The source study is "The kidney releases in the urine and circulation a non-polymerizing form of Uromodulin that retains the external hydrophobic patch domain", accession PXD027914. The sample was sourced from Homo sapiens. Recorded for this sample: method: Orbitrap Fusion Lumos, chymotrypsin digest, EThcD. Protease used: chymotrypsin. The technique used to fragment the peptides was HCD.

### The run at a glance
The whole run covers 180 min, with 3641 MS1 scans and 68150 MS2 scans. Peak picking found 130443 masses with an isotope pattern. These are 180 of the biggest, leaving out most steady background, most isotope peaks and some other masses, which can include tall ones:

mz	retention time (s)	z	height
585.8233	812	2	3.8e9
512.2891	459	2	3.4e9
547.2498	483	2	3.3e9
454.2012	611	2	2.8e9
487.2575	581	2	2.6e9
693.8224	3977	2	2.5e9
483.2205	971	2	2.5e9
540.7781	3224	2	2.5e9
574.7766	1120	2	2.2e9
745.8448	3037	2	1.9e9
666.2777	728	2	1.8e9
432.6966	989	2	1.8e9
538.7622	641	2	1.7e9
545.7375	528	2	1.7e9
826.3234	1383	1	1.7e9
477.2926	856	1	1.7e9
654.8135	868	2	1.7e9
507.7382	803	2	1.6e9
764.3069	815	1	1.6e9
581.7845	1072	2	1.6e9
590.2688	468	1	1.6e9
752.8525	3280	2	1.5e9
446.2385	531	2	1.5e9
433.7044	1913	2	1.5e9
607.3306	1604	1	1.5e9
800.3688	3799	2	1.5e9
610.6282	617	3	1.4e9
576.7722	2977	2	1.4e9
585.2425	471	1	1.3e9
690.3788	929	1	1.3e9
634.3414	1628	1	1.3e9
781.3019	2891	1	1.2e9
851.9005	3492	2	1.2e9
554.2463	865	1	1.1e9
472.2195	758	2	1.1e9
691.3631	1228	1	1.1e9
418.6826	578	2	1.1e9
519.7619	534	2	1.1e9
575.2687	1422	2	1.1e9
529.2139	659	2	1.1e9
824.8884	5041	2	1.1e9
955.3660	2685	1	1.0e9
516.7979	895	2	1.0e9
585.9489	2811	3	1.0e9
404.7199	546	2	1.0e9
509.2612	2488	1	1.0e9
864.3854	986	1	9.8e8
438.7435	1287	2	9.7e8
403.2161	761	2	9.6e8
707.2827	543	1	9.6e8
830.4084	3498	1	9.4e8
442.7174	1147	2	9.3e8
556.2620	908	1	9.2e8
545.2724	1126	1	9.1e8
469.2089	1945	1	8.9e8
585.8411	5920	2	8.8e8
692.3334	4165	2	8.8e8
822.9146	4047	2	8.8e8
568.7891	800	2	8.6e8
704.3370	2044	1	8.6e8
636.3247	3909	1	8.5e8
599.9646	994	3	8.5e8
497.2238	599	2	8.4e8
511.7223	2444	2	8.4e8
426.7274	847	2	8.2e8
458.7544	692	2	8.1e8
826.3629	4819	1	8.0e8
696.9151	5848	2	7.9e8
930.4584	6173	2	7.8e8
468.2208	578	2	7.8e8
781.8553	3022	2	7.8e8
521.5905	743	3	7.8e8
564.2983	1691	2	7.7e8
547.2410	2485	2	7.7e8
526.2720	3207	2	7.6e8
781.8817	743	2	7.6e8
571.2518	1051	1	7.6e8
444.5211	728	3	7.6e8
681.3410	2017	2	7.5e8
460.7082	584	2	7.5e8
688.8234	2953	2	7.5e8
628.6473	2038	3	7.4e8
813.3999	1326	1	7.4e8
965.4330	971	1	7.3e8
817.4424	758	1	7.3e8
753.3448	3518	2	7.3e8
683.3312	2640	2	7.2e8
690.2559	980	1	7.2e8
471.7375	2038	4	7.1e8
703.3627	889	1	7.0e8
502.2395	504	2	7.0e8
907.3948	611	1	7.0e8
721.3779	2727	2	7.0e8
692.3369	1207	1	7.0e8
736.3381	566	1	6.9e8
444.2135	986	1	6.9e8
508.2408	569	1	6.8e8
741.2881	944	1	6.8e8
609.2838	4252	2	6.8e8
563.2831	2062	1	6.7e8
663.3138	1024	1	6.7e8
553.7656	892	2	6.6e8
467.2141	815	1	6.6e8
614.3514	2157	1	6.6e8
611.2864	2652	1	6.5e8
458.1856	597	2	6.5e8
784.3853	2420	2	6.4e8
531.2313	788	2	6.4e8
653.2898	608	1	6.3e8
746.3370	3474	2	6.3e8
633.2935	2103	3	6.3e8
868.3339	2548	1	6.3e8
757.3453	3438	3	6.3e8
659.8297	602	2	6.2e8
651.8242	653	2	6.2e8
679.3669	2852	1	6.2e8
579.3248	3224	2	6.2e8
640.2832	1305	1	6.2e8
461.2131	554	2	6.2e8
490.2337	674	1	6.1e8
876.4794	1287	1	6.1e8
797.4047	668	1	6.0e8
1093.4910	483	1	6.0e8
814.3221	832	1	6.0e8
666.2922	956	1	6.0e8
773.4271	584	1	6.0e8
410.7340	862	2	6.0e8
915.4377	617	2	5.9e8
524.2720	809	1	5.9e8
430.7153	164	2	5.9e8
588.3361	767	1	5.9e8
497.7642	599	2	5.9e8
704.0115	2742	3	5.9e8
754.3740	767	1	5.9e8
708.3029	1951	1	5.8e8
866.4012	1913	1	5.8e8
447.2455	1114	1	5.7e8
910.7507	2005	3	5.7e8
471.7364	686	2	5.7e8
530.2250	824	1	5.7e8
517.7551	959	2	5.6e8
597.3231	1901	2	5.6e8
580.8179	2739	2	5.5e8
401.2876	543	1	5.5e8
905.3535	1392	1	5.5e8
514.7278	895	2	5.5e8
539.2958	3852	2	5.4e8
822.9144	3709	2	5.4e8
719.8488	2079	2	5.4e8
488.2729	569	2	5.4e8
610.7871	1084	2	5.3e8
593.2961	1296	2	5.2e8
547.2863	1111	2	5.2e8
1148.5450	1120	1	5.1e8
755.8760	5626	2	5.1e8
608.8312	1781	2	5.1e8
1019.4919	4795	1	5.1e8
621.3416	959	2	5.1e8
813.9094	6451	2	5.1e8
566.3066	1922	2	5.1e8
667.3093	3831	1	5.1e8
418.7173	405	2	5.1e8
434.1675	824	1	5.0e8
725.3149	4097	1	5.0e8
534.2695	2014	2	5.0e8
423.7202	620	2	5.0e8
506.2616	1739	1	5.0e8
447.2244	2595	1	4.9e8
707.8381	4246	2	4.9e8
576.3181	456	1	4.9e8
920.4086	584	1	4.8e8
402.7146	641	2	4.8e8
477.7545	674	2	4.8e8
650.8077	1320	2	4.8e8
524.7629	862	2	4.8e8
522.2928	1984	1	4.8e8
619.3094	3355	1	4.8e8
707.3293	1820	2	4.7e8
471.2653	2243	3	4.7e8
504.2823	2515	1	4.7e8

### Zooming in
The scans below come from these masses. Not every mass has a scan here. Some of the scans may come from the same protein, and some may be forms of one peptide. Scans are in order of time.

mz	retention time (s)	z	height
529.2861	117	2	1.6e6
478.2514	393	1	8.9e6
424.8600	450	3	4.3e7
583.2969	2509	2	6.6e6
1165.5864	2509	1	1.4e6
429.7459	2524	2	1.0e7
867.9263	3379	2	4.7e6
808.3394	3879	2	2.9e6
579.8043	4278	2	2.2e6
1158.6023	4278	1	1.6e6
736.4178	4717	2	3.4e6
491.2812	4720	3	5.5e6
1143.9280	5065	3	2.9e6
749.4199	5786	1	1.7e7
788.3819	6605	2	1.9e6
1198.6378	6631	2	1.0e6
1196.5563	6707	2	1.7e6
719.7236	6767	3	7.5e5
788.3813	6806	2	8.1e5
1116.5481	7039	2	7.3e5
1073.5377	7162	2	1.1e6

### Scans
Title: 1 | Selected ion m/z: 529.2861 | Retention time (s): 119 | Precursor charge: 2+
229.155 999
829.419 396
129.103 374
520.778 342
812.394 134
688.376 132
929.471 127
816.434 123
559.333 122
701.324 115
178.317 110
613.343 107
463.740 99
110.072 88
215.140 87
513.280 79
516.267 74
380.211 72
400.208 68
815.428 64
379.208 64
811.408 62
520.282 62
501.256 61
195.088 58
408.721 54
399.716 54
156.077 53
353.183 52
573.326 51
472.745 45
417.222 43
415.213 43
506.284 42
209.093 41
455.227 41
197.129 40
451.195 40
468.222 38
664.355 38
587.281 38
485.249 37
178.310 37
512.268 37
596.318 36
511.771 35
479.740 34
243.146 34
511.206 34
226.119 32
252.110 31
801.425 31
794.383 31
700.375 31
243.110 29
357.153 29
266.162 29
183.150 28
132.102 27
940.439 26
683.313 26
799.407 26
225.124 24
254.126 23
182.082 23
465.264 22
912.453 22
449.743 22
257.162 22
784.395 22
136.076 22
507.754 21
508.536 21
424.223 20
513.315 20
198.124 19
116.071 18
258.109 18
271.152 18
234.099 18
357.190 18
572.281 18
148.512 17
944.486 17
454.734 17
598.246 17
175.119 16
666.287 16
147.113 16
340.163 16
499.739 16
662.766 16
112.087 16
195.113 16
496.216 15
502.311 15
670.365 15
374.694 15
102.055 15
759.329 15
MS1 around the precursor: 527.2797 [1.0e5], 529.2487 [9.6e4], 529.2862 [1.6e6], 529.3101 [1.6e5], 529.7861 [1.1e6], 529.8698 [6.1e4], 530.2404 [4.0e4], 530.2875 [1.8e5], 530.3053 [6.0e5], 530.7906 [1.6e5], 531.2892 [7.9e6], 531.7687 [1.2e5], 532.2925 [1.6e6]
Fragment matches: 132.102: y1, 229.155: y2, 573.326: y5, 815.428: y7, 929.471: y8, 243.146: b2, 357.190: b3, 485.249: b4, 613.343: b5, 700.375: b6, 829.419: b7, 415.213: b7++, 463.740: b8++, 912.453: y8-NH3, 226.119: b2-NH3, 340.163: b3-NH3, 468.222: b4-NH3, 596.318: b5-NH3, 811.408: b7-H2O, 812.394: b7-NH3, 454.734: b8-H2O++, 455.227: b8-NH3++, 801.425: a7, 520.282: precursor-H2O++, 520.778: precursor-NH3++, 243.110: internal-NQ, 257.162: internal-QK, 357.153: internal-NNQ, 102.055: immonium E
Plausible peptides:
1) KNNQKSEPL: 99%
Protein: Fibronectin (FN1, P02751)

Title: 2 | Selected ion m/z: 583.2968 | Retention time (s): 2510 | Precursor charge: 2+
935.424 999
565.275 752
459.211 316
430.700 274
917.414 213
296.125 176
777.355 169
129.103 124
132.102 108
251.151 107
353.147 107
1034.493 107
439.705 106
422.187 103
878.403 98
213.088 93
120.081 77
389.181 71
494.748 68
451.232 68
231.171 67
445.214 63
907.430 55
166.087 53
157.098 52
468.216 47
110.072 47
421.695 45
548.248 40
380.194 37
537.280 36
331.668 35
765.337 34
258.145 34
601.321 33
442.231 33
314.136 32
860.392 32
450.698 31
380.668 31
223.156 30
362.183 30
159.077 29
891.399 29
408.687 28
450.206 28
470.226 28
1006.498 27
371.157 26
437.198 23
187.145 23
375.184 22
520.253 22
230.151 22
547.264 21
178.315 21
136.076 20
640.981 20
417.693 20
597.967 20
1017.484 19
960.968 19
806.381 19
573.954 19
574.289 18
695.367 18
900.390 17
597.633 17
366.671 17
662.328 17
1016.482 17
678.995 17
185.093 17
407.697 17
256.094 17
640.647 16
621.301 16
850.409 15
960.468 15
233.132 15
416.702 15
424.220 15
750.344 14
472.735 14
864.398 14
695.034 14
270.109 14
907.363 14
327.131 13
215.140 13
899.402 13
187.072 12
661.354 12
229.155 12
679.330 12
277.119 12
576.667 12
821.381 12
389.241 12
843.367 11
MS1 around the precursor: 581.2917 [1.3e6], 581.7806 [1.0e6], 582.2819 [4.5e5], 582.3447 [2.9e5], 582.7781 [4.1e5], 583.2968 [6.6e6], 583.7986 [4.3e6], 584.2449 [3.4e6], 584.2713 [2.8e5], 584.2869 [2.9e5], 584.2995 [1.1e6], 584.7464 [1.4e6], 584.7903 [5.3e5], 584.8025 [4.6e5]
Fragment matches: 132.102: y1, 231.171: y2, 389.241: y4, 601.321: y6, 251.151: b2, 380.194: b3, 451.232: b4, 565.275: b5, 662.328: b6, 331.668: b6++, 777.355: b7, 389.181: b7++, 878.403: b8, 439.705: b8++, 935.424: b9, 468.216: b9++, 1034.493: b10, 362.183: b3-H2O, 547.264: b5-H2O, 548.248: b5-NH3, 380.668: b7-NH3++, 860.392: b8-H2O, 430.700: b8-H2O++, 917.414: b9-H2O, 459.211: b9-H2O++, 1016.482: b10-H2O, 223.156: a2, 537.280: a5, 850.409: a8, 907.430: a9, 1006.498: a10, 574.289: precursor-H2O++, 129.103: internal-GV-CO, 157.098: internal-GV, 159.077: internal-TG, 185.093: internal-PD-CO, 213.088: internal-PD, 258.145: internal-TGV, 296.125: internal-PDT-H2O, 314.136: internal-PDT, 327.131: internal-NPD, 371.157: internal-PDTG, 470.226: internal-PDTGV, 110.072: immonium H, 1017.484: b10-H2O M+1
Plausible peptides:
1) HLEANPDTGVL: 99%
Protein: Fibronectin (FN1, P02751)

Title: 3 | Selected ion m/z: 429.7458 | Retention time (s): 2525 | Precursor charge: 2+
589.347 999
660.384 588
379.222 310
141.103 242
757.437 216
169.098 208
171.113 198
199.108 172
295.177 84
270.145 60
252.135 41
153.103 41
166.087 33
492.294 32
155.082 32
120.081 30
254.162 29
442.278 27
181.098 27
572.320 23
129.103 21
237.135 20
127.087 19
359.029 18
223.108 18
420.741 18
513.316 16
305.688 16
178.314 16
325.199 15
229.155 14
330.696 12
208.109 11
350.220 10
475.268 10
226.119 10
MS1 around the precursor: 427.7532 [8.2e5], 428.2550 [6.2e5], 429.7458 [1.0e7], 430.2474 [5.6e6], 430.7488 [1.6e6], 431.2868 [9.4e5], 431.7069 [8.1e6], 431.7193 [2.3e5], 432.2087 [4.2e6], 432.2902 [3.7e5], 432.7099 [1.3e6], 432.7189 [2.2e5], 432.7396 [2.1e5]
Fragment matches: 166.087: y1, 223.108: y2, 492.294: y4, 589.347: y5, 295.177: y5++, 660.384: y6, 330.696: y6++, 757.437: y7, 379.222: y7++, 199.108: b2, 270.145: b3, 475.268: y4-NH3, 572.320: y5-NH3, 181.098: b2-H2O, 252.135: b3-H2O, 171.113: a2, 420.741: precursor-H2O++, 141.103: internal-PA-CO, 169.098: internal-PA, 254.162: internal-PR, 325.199: internal-APR, 120.081: immonium F
Plausible peptides:
1) TPAPRIGF: 99%
Protein: Fibronectin (FN1, P02751)

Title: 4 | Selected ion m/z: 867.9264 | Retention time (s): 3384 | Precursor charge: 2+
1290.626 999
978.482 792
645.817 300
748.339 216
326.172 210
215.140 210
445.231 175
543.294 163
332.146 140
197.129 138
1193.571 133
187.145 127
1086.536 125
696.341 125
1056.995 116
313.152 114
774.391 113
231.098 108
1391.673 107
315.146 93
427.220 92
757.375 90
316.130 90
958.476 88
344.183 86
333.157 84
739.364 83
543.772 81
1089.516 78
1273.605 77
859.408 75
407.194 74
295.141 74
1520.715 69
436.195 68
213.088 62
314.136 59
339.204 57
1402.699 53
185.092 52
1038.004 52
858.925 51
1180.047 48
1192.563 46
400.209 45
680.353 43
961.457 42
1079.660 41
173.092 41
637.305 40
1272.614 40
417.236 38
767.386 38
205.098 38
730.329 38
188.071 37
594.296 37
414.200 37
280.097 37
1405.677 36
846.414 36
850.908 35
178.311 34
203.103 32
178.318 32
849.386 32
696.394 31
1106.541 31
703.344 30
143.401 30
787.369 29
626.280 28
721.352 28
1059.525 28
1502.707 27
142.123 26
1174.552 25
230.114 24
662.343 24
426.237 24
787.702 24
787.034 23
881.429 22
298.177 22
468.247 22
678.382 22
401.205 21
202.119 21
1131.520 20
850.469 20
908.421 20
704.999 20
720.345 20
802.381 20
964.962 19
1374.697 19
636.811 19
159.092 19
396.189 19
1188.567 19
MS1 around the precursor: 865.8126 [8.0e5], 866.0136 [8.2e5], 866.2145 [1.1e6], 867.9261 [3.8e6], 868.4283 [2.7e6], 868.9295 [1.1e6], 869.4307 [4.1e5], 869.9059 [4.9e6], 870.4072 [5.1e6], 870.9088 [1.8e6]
Fragment matches: 205.098: y1, 333.157: y2, 543.294: y4, 680.353: y5, 767.386: y6, 881.429: y7, 978.482: y8, 1106.541: y9, 1193.571: y10, 1290.626: y11, 645.817: y11++, 1391.673: y12, 696.341: y12++, 1520.715: y13, 215.140: b2, 344.183: b3, 445.231: b4, 757.375: b7, 1192.563: b11, 1402.699: b13, 315.146: y2-H2O, 316.130: y2-NH3, 961.457: y8-NH3, 1089.516: y9-NH3, 1272.614: y11-H2O, 1273.605: y11-NH3, 636.811: y11-H2O++, 637.305: y11-NH3++, 1502.707: y13-H2O, 802.381: y14-H2O++, 197.129: b2-H2O, 326.172: b3-H2O, 427.220: b4-H2O, 739.364: b7-H2O, 1174.552: b11-H2O, 187.145: a2, 417.236: a4, 1374.697: a13, 858.925: precursor-H2O++, 859.408: precursor-NH3++, 185.092: internal-PS, 203.103: internal-TE-CO, 213.088: internal-TE-H2O, 231.098: internal-TE, 295.141: internal-PSQ-H2O, 313.152: internal-PSQ, 314.136: internal-TET-H2O, 332.146: internal-TET, 339.204: internal-PIQ, 414.200: internal-TPSQ, 436.195: internal-PNSH, 159.092: immonium W
Plausible peptides:
1) ITETPSQPNSHPIQW: 99%
Protein: Fibronectin (FN1, P02751)

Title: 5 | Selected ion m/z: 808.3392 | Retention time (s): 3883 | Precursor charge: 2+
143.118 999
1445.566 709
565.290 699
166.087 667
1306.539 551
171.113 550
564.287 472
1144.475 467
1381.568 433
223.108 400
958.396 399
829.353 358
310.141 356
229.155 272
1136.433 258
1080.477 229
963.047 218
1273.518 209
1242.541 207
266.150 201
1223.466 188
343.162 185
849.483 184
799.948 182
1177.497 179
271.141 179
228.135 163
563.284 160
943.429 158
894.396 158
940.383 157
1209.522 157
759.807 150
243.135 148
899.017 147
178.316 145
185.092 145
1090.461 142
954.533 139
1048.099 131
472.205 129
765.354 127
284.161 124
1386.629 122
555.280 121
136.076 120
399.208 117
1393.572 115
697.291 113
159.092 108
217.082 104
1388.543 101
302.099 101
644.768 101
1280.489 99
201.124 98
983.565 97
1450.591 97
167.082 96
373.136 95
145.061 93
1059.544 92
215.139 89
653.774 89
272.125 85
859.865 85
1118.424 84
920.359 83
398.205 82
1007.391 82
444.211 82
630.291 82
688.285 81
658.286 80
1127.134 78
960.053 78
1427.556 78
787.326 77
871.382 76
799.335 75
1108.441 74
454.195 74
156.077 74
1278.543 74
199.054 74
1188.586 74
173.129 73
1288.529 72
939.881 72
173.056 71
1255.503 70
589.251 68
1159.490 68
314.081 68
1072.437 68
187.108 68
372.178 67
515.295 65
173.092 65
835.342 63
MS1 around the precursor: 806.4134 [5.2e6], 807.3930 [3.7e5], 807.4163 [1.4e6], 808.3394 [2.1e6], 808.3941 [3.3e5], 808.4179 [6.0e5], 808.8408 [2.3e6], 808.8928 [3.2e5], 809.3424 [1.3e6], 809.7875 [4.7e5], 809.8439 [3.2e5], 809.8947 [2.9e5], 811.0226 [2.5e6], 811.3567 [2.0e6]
Fragment matches: 166.087: y1, 223.108: y2, 310.141: y3, 829.353: y7, 958.396: y8, 1144.475: y9, 1273.518: y10, 1388.543: y11, 1445.566: y12, 171.113: b2, 228.135: b3, 343.162: b4, 472.205: b5, 658.286: b6, 787.326: b7, 943.429: b8, 1090.461: b9, 1177.497: b10, 589.251: b10++, 1306.539: b11, 653.774: b11++, 1393.572: b12, 697.291: b12++, 1450.591: b13, 765.354: y7-CH4SO, 894.396: y8-CH4SO, 940.383: y8-H2O, 1080.477: y9-CH4SO, 1209.522: y10-CH4SO, 1255.503: y10-H2O, 1381.568: y12-CH4SO, 1427.556: y12-H2O, 454.195: b5-H2O, 1159.490: b10-H2O, 1242.541: b11-CH4SO, 1288.529: b11-H2O, 644.768: b11-H2O++, 688.285: b12-H2O++, 143.118: a2, 444.211: a5, 630.291: a6, 1278.543: a11, 799.335: precursor-H2O++, 145.061: internal-SG, 173.056: internal-GD, 217.082: internal-SE, 272.125: internal-VGD, 302.099: internal-GDE, 159.092: immonium W
Plausible peptides:
1) AVGDEWERM(ox)SESGF: 99%
Protein: Fibronectin (FN1, P02751)

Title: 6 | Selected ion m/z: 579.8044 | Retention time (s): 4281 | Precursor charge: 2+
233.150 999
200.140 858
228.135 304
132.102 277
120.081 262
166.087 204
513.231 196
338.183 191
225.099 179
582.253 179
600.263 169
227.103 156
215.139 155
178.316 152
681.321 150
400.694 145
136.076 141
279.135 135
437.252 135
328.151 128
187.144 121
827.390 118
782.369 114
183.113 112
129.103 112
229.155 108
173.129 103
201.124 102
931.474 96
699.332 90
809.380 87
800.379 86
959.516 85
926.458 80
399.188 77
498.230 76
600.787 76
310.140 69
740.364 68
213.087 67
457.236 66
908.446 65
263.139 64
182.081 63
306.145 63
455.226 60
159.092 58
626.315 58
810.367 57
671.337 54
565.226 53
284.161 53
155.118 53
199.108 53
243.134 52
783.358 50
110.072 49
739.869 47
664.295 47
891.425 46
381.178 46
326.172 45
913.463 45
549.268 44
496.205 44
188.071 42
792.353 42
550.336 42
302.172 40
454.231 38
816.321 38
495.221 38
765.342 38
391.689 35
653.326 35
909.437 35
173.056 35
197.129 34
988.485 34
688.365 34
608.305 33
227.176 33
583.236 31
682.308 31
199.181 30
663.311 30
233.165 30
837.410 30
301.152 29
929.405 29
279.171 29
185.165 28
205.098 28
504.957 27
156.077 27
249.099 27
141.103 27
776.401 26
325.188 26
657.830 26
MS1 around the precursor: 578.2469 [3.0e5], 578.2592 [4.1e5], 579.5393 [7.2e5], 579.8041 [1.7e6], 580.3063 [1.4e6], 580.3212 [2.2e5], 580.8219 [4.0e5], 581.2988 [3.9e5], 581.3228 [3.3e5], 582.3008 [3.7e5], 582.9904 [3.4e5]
Fragment matches: 132.102: y1, 233.150: y2, 931.474: y9, 228.135: b2, 325.188: b3, 454.231: b4, 626.315: b6, 740.364: b7, 827.390: b8, 926.458: b9, 215.139: y2-H2O, 913.463: y9-H2O, 608.305: b6-H2O, 809.380: b8-H2O, 810.367: b8-NH3, 908.446: b9-H2O, 909.437: b9-NH3, 200.140: a2, 301.152: internal-NSV, 310.140: internal-PET-H2O, 328.151: internal-PET, 399.188: internal-PETA, 513.231: internal-PETAN, 600.263: internal-PETANS
Plausible peptides:
1) NLPETANSVTL: 99%
Protein: Fibronectin (FN1, P02751)

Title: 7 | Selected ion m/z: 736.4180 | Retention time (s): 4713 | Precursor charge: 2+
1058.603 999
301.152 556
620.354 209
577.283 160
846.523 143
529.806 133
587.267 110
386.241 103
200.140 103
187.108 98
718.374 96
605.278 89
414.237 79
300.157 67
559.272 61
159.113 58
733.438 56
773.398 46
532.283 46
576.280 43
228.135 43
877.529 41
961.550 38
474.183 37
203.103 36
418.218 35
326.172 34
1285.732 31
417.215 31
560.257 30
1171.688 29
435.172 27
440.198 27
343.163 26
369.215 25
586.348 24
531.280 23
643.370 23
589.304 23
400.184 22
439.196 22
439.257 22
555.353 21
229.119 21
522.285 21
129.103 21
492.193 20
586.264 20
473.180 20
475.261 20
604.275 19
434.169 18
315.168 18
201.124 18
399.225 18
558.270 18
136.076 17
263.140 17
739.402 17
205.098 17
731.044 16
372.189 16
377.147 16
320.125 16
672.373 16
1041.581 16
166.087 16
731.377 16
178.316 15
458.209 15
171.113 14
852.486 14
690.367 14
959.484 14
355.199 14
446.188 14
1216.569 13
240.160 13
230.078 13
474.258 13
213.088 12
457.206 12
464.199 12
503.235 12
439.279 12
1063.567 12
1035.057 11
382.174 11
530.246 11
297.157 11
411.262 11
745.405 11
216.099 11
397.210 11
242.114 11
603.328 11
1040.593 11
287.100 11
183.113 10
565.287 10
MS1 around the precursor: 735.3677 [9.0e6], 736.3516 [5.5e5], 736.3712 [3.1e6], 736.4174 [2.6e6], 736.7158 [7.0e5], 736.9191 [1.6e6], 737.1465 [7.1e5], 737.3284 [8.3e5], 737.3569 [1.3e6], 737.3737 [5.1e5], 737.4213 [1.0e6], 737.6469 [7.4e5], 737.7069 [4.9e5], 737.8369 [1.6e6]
Fragment matches: 620.354: y5, 733.438: y6, 846.523: y7, 961.550: y8, 1058.603: y9, 529.806: y9++, 1171.688: y10, 586.348: y10++, 1285.732: y11, 643.370: y11++, 187.108: b2, 301.152: b3, 414.237: b4, 739.402: b7, 852.486: b8, 603.328: y5-NH3, 1040.593: y9-H2O, 1041.581: y9-NH3, 397.210: b4-NH3, 159.113: a2, 386.241: a4, 200.140: internal-NI-CO, 201.124: internal-DL-CO, 213.088: internal-PD, 228.135: internal-NI, 229.119: internal-DL, 326.172: internal-IPD, 439.257: internal-IPDL, 439.279: internal-PGRK, 136.076: immonium Y
Plausible peptides:
1) SVNIPDLLPGRKY: 99%
Protein: Fibronectin (FN1, P02751)

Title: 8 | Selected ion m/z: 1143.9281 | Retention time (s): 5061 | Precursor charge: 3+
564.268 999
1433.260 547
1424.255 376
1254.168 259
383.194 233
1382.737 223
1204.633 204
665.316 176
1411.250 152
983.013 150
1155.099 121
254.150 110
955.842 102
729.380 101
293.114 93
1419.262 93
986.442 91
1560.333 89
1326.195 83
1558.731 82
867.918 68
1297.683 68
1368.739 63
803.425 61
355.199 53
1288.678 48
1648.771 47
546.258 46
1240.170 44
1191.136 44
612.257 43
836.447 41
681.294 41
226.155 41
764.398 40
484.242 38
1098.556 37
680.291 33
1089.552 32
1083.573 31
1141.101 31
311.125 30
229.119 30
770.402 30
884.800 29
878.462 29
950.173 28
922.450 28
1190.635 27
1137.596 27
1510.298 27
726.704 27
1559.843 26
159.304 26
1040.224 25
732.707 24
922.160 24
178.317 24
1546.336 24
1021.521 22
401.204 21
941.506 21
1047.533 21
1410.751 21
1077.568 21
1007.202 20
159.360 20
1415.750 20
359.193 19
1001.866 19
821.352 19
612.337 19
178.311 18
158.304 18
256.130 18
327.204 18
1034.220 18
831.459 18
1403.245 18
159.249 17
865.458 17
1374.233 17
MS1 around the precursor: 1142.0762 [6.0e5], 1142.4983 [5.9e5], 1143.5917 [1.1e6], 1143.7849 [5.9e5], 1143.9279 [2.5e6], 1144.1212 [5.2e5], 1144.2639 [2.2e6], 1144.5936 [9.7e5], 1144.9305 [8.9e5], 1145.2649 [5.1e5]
Fragment matches: 311.125: y2, 564.268: y5, 665.316: y6, 922.450: y9, 1021.521: y10, 831.459: b16++, 983.013: b19++, 1098.556: b22++, 1155.099: b23++, 1204.633: b24++, 1254.168: b25++, 1297.683: b26++, 1326.195: b27++, 1382.737: b28++, 1433.260: b29++, 1510.298: b31++, 1559.843: b32++, 293.114: y2-H2O, 546.258: y5-H2O, 1089.552: b22-H2O++, 1288.678: b26-H2O++, 1374.233: b28-NH3++, 1424.255: b29-H2O++, 1137.596: precursor-H2O+++, 229.119: internal-EV, 254.150: internal-PGV, 256.130: internal-TPG, 355.199: internal-TPGV, 359.193: internal-SGLT, 383.194: internal-PGVE, 1560.333: b32++ M+1
Plausible peptides:
1) KLGVRPSQGGEAPREVTSDSGSIVVSGLTPGVEY isolated at M+1: 90%
Protein: Fibronectin (FN1, P02751)

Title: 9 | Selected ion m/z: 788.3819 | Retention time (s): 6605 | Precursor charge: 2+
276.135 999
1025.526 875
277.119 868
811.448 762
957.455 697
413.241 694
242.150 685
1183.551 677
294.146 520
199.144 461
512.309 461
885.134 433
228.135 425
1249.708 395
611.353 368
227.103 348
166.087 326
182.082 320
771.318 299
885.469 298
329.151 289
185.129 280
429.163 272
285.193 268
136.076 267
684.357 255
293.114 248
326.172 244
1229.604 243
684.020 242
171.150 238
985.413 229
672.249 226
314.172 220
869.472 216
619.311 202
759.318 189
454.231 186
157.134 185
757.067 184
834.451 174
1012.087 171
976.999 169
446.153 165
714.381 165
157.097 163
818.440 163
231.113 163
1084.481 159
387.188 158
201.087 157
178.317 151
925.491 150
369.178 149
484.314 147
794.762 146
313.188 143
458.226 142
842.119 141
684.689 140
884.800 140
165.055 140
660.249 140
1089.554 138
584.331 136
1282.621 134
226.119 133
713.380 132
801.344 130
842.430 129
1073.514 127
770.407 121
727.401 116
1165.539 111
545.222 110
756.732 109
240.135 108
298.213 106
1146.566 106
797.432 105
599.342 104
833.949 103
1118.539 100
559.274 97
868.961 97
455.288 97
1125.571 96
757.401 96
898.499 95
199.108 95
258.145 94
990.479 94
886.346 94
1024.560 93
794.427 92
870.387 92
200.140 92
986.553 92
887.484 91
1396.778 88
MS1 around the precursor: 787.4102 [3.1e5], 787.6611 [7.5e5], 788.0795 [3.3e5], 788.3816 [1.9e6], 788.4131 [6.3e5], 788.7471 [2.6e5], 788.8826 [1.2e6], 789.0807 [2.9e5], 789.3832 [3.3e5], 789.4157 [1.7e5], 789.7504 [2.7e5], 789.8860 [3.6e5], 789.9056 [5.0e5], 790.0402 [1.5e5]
Fragment matches: 166.087: y1, 294.146: y2, 619.311: y5, 199.144: b2, 298.213: b3, 413.241: b4, 512.309: b5, 599.342: b6, 727.401: b7, 842.430: b8, 957.455: b9, 1183.551: b11, 1282.621: b12, 276.135: y2-H2O, 277.119: y2-NH3, 1165.539: b11-H2O, 171.150: a2, 484.314: a5, 314.172: internal-VVD, 326.172: internal-PEV, 446.153: internal-SQDD, 454.231: internal-PEVQ
Plausible peptides:
1) VVVDVSQDDPEVQF: 99%

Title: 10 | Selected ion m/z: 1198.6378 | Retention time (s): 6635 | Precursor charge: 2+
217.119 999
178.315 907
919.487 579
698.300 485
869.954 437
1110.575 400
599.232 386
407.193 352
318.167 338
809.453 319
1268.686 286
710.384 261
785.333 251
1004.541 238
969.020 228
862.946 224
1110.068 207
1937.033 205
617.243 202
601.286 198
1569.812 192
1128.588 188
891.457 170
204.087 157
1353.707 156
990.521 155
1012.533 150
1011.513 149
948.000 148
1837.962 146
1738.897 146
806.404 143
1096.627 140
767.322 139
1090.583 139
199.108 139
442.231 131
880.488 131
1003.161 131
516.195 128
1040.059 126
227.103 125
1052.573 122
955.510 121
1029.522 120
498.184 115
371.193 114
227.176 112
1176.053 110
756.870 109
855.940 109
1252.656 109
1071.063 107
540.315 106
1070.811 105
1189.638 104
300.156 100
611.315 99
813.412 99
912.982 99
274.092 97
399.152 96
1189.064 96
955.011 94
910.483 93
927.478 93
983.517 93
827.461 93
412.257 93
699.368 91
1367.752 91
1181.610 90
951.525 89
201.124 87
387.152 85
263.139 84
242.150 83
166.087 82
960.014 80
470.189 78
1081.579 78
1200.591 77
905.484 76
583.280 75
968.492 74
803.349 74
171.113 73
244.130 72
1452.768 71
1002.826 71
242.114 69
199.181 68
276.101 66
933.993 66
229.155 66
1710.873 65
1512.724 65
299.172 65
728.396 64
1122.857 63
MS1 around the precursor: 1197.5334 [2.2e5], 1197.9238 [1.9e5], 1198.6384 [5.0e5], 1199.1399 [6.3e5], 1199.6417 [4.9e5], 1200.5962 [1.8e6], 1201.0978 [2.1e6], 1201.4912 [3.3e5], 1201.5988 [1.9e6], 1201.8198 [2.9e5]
Fragment matches: 217.119: y2, 318.167: y3, 1268.686: y12, 1367.752: y13, 1569.812: y15, 227.176: b2, 412.257: b4, 540.315: b5, 728.396: b7, 827.461: b8, 1029.522: b10, 1128.588: b11, 1738.897: b16, 869.954: b16++, 1837.962: b17, 919.487: b17++, 1937.033: b18, 969.020: b18++, 1004.541: b19++, 1040.059: b20++, 1090.583: b21++, 199.108: y2-H2O, 300.156: y3-H2O, 371.193: y4-H2O, 442.231: y5-H2O, 710.384: b7-H2O, 809.453: b8-H2O, 1011.513: b10-H2O, 1110.575: b11-H2O, 910.483: b17-H2O++, 960.014: b18-H2O++, 1081.579: b21-H2O++, 199.181: a2, 1189.638: precursor-H2O++, 171.113: internal-IG, 201.124: internal-TV, 242.150: internal-VAA, 244.130: internal-AAT, 299.172: internal-IGQ, 611.315: internal-PRDLE
Plausible peptides:
1) LIGQQSTVSDVPRDLEVVAATPT: 99%
Protein: Fibronectin (FN1, P02751)

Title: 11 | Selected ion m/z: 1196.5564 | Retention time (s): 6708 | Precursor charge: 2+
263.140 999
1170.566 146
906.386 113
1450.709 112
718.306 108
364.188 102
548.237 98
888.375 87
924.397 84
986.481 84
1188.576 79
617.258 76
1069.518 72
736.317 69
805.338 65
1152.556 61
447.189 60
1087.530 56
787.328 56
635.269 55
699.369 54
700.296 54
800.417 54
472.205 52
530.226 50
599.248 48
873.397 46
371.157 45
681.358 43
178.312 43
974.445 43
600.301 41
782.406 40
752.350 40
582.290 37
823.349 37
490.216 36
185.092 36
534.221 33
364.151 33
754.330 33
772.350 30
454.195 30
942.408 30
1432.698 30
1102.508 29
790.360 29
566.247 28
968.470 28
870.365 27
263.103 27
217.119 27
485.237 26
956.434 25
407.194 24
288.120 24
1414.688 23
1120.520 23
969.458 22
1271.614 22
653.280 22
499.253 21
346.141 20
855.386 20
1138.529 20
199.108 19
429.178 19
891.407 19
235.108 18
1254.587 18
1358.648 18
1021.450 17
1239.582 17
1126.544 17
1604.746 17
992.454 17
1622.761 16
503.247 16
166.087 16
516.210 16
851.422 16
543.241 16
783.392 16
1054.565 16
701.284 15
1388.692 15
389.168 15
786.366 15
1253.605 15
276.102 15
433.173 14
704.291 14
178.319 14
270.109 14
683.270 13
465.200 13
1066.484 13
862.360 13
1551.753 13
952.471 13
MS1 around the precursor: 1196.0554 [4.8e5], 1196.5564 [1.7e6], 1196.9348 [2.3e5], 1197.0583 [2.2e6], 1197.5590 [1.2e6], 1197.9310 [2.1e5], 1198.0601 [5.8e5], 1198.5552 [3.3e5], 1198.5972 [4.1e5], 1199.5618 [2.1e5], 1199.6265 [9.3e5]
Fragment matches: 166.087: y1, 263.140: y2, 364.188: y3, 752.350: y7, 851.422: y8, 952.471: y9, 1254.587: y12, 1450.709: y14, 1551.753: y15, 263.103: b2, 364.151: b3, 465.200: b4, 566.247: b5, 653.280: b6, 754.330: b7, 942.408: b9, 1138.529: b11, 1239.582: b12, 1432.698: y14-H2O, 346.141: b3-H2O, 447.189: b4-H2O, 548.237: b5-H2O, 635.269: b6-H2O, 736.317: b7-H2O, 823.349: b8-H2O, 924.397: b9-H2O, 1021.450: b10-H2O, 1120.520: b11-H2O, 1622.761: b16-H2O, 235.108: a2, 199.108: internal-TP, 270.109: internal-TGE-H2O, 288.120: internal-TGE, 389.168: internal-TGET, 499.253: internal-PVTSN, 600.301: internal-PVTSNT
Plausible peptides:
1) DFTTTSTSTPVTSNTVTGETTPF: 99%
Protein: Fibronectin (FN1, P02751)

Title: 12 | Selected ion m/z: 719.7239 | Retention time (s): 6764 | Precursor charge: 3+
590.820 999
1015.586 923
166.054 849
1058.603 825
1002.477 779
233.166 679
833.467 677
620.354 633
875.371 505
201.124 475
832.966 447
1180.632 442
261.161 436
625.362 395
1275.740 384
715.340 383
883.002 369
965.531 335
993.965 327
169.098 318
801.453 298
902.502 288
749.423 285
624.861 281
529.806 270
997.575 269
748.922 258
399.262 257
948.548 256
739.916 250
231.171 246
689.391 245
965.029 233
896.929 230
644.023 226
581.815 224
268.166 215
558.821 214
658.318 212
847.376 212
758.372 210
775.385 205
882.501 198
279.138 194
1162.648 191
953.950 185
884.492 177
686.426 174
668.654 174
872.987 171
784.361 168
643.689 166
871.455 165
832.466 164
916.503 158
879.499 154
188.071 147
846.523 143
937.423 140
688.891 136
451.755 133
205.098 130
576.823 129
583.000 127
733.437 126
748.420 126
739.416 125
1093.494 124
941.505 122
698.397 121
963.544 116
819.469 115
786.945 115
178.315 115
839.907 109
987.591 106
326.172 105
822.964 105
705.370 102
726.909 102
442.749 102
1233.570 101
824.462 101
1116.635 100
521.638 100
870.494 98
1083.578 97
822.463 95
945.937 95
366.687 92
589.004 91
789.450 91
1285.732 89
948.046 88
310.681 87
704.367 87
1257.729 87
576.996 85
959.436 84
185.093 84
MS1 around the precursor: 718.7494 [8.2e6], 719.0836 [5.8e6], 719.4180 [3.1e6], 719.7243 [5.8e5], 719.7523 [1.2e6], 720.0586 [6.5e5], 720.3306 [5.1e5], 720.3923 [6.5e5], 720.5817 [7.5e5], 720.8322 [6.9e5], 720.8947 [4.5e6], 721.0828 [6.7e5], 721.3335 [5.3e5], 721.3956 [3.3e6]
Compared with scan 7, this peptide measures about 685.33 Da heavier. The peaks in common include that scan's y5, y6, y7, y9, y9++ and y11.
Fragment matches: 620.354: y5, 310.681: y5++, 733.437: y6, 846.523: y7, 1058.603: y9, 529.806: y9++, 1285.732: y11, 786.945: y14++, 822.463: y15++, 872.987: y16++, 916.503: y17++, 965.029: y18++, 643.689: y18+++, 326.172: b3, 201.124: a2, 644.023: y18+++ M+1, 822.964: y15++ M+1, 965.531: y18++ M+1
Plausible peptides:
1) DLPSTATSVNIPDLLPGRKY: 90%
Protein: Fibronectin (FN1, P02751)

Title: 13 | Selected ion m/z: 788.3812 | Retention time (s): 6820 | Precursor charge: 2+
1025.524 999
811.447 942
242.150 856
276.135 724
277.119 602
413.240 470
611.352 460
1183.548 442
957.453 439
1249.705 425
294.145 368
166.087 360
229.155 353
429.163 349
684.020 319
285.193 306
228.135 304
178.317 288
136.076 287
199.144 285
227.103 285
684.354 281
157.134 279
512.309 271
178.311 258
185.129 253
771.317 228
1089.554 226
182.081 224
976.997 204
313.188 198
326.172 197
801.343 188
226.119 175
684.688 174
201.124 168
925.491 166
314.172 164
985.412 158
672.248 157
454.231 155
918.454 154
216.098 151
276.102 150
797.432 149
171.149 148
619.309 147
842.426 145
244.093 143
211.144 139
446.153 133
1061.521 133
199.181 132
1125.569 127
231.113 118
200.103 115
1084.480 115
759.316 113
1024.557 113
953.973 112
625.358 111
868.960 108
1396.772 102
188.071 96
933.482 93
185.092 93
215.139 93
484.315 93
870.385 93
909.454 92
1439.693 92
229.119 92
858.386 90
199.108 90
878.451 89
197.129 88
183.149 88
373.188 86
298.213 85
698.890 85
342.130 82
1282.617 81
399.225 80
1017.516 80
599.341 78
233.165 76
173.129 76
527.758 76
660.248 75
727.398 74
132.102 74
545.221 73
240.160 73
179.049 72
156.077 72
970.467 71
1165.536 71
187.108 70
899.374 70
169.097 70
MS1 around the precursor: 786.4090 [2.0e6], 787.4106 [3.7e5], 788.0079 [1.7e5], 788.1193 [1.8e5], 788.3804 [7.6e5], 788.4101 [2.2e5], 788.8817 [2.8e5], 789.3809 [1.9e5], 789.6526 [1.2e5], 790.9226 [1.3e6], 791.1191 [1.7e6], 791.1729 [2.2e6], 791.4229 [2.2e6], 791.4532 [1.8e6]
Same precursor as scan 9, but 4 min later. Recurring here: scan 9's b7, b8, b9, b11, b12, y1, y2 and y5.
Fragment matches: 166.087: y1, 294.145: y2, 619.309: y5, 199.144: b2, 298.213: b3, 413.240: b4, 512.309: b5, 599.341: b6, 727.398: b7, 842.426: b8, 957.453: b9, 1183.548: b11, 1282.617: b12, 276.135: y2-H2O, 277.119: y2-NH3, 1165.536: b11-H2O, 171.149: a2, 484.315: a5, 314.172: internal-VVD, 326.172: internal-PEV, 342.130: internal-DPE, 446.153: internal-SQDD, 454.231: internal-PEVQ
Plausible peptides:
1) VVVDVSQDDPEVQF: 99%

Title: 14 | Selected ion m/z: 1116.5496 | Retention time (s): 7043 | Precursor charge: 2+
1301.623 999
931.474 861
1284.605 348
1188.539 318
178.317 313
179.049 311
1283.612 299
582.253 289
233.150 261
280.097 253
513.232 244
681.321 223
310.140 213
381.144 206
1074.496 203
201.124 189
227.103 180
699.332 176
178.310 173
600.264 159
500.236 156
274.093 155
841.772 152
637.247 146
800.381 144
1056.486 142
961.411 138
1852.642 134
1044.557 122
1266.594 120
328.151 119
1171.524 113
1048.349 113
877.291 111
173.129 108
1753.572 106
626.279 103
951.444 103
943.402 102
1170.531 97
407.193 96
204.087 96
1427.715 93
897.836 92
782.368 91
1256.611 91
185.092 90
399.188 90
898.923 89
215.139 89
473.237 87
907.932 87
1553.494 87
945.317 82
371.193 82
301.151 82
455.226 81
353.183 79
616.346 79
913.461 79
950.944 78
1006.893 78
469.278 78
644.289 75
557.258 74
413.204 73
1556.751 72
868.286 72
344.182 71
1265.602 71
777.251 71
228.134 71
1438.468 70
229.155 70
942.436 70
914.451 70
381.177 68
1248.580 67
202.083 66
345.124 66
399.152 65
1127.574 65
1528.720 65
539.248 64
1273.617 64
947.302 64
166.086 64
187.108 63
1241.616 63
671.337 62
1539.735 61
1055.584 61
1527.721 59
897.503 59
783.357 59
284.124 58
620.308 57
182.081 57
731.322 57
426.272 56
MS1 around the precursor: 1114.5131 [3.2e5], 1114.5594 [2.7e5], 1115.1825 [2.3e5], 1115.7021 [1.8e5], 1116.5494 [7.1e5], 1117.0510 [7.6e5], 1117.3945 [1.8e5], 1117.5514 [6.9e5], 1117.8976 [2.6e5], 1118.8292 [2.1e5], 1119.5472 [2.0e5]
Compared with scan 6, this peptide measures about 1073.49 Da heavier. Shared peaks include that scan's y2 and y9. Moved by the same mass: scan 6's b2 to 1301.623 (b13 here), b4 to 1527.721 (b15 here).
Fragment matches: 233.150: y2, 931.474: y9, 1044.557: y10, 185.092: b2, 371.193: b4, 500.236: b5, 557.258: b6, 644.289: b7, 731.322: b8, 961.411: b10, 1074.496: b11, 1188.539: b12, 1301.623: b13, 1527.721: b15, 215.139: y2-H2O, 913.461: y9-H2O, 914.451: y9-NH3, 353.183: b4-H2O, 539.248: b6-H2O, 626.279: b7-H2O, 943.402: b10-H2O, 1056.486: b11-H2O, 1170.531: b12-H2O, 1283.612: b13-H2O, 1284.605: b13-NH3, 301.151: internal-NSV, 310.140: internal-PET-H2O, 328.151: internal-PET, 344.182: internal-TEL, 399.188: internal-PETA, 413.204: internal-PSVE, 513.232: internal-PETAN, 600.264: internal-PETANS, 1528.720: b15 M+1
Plausible peptides:
1) SPSVEGSSTELNLPETANSVTL: 99%
Protein: Fibronectin (FN1, P02751)

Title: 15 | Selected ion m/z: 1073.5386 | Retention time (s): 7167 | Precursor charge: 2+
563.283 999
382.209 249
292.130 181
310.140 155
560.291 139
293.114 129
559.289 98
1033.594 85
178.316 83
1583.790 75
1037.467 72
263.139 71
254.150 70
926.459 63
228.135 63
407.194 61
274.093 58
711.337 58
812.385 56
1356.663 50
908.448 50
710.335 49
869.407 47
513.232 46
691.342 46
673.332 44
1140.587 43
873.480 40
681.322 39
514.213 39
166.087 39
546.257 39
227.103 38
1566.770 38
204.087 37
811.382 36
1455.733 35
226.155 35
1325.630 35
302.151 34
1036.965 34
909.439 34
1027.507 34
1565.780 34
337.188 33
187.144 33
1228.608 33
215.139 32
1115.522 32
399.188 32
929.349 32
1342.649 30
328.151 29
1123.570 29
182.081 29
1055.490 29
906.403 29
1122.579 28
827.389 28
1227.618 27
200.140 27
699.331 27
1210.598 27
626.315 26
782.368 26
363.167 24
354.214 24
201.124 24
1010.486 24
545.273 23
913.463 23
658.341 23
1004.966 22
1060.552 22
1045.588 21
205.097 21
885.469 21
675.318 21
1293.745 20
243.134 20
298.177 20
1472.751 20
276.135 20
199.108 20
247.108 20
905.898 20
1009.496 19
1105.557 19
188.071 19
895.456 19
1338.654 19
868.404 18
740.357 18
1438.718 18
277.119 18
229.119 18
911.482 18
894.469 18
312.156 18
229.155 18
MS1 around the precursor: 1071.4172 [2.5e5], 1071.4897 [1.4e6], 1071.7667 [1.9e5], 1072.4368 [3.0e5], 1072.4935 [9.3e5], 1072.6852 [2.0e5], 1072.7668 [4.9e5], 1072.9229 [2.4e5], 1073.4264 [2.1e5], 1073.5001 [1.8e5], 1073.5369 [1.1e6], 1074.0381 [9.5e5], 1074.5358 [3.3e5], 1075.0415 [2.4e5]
Against scan 6, the neutral mass is about 987.47 Da heavier. The peaks in common include that scan's b2, b6, b7, b8 and b9.
Fragment matches: 182.081: y1, 310.140: y2, 563.283: y5, 691.342: y6, 228.135: b2, 626.315: b6, 740.357: b7, 827.389: b8, 926.459: b9, 1027.507: b10, 1140.587: b11, 1227.618: b12, 1342.649: b13, 1455.733: b14, 1583.790: b15, 292.130: y2-H2O, 293.114: y2-NH3, 546.257: y5-NH3, 908.448: b9-H2O, 909.439: b9-NH3, 1009.496: b10-H2O, 1010.486: b10-NH3, 1122.579: b11-H2O, 1123.570: b11-NH3, 1210.598: b12-NH3, 1325.630: b13-NH3, 1438.718: b14-NH3, 1565.780: b15-H2O, 1566.770: b15-NH3, 200.140: a2, 187.144: internal-TL-CO, 199.108: internal-PE-CO, 201.124: internal-VT, 215.139: internal-TL, 227.103: internal-PE, 229.119: internal-DL, 254.150: internal-PGV, 328.151: internal-PET, 382.209: internal-QPGV, 399.188: internal-PETA, 513.232: internal-PETAN
Plausible peptides:
1) NLPETANSVTLSDLQPGVQY: 99%
Protein: Fibronectin (FN1, P02751)

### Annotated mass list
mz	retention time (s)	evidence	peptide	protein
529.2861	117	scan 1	KNNQKSEPL	FN1
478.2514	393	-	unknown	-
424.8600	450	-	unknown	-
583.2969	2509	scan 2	HLEANPDTGVL	FN1
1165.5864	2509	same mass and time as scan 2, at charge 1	HLEANPDTGVL	FN1
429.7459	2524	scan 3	TPAPRIGF	FN1
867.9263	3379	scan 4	ITETPSQPNSHPIQW	FN1
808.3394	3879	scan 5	AVGDEWERM(ox)SESGF	FN1
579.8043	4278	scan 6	NLPETANSVTL	FN1
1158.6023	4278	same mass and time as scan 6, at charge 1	NLPETANSVTL	FN1
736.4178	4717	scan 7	SVNIPDLLPGRKY	FN1
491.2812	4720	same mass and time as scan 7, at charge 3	SVNIPDLLPGRKY	FN1
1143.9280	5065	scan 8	KLGVRPSQGGEAPREVTSDSGSIVVSGLTPGVEY isolated at M+1	FN1
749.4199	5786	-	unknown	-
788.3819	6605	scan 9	VVVDVSQDDPEVQF	-
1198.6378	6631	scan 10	LIGQQSTVSDVPRDLEVVAATPT	FN1
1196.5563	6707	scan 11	DFTTTSTSTPVTSNTVTGETTPF	FN1
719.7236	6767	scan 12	DLPSTATSVNIPDLLPGRKY	FN1
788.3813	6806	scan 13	VVVDVSQDDPEVQF	-
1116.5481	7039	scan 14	SPSVEGSSTELNLPETANSVTL	FN1
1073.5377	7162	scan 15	NLPETANSVTLSDLQPGVQY	FN1

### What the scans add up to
- Scans 1, 2, 3, 4, 5, 6, 7, 8, 10, 11, 12, 14 and 15: 13 peptides of Fibronectin (FN1, P02751). These scans cover residues 616-630, 696-718, 767-786, 846-876, 1108-1149, 1181-1191, 1531-1553, 2068-2076 and 2307-2320 of its 2477 residues.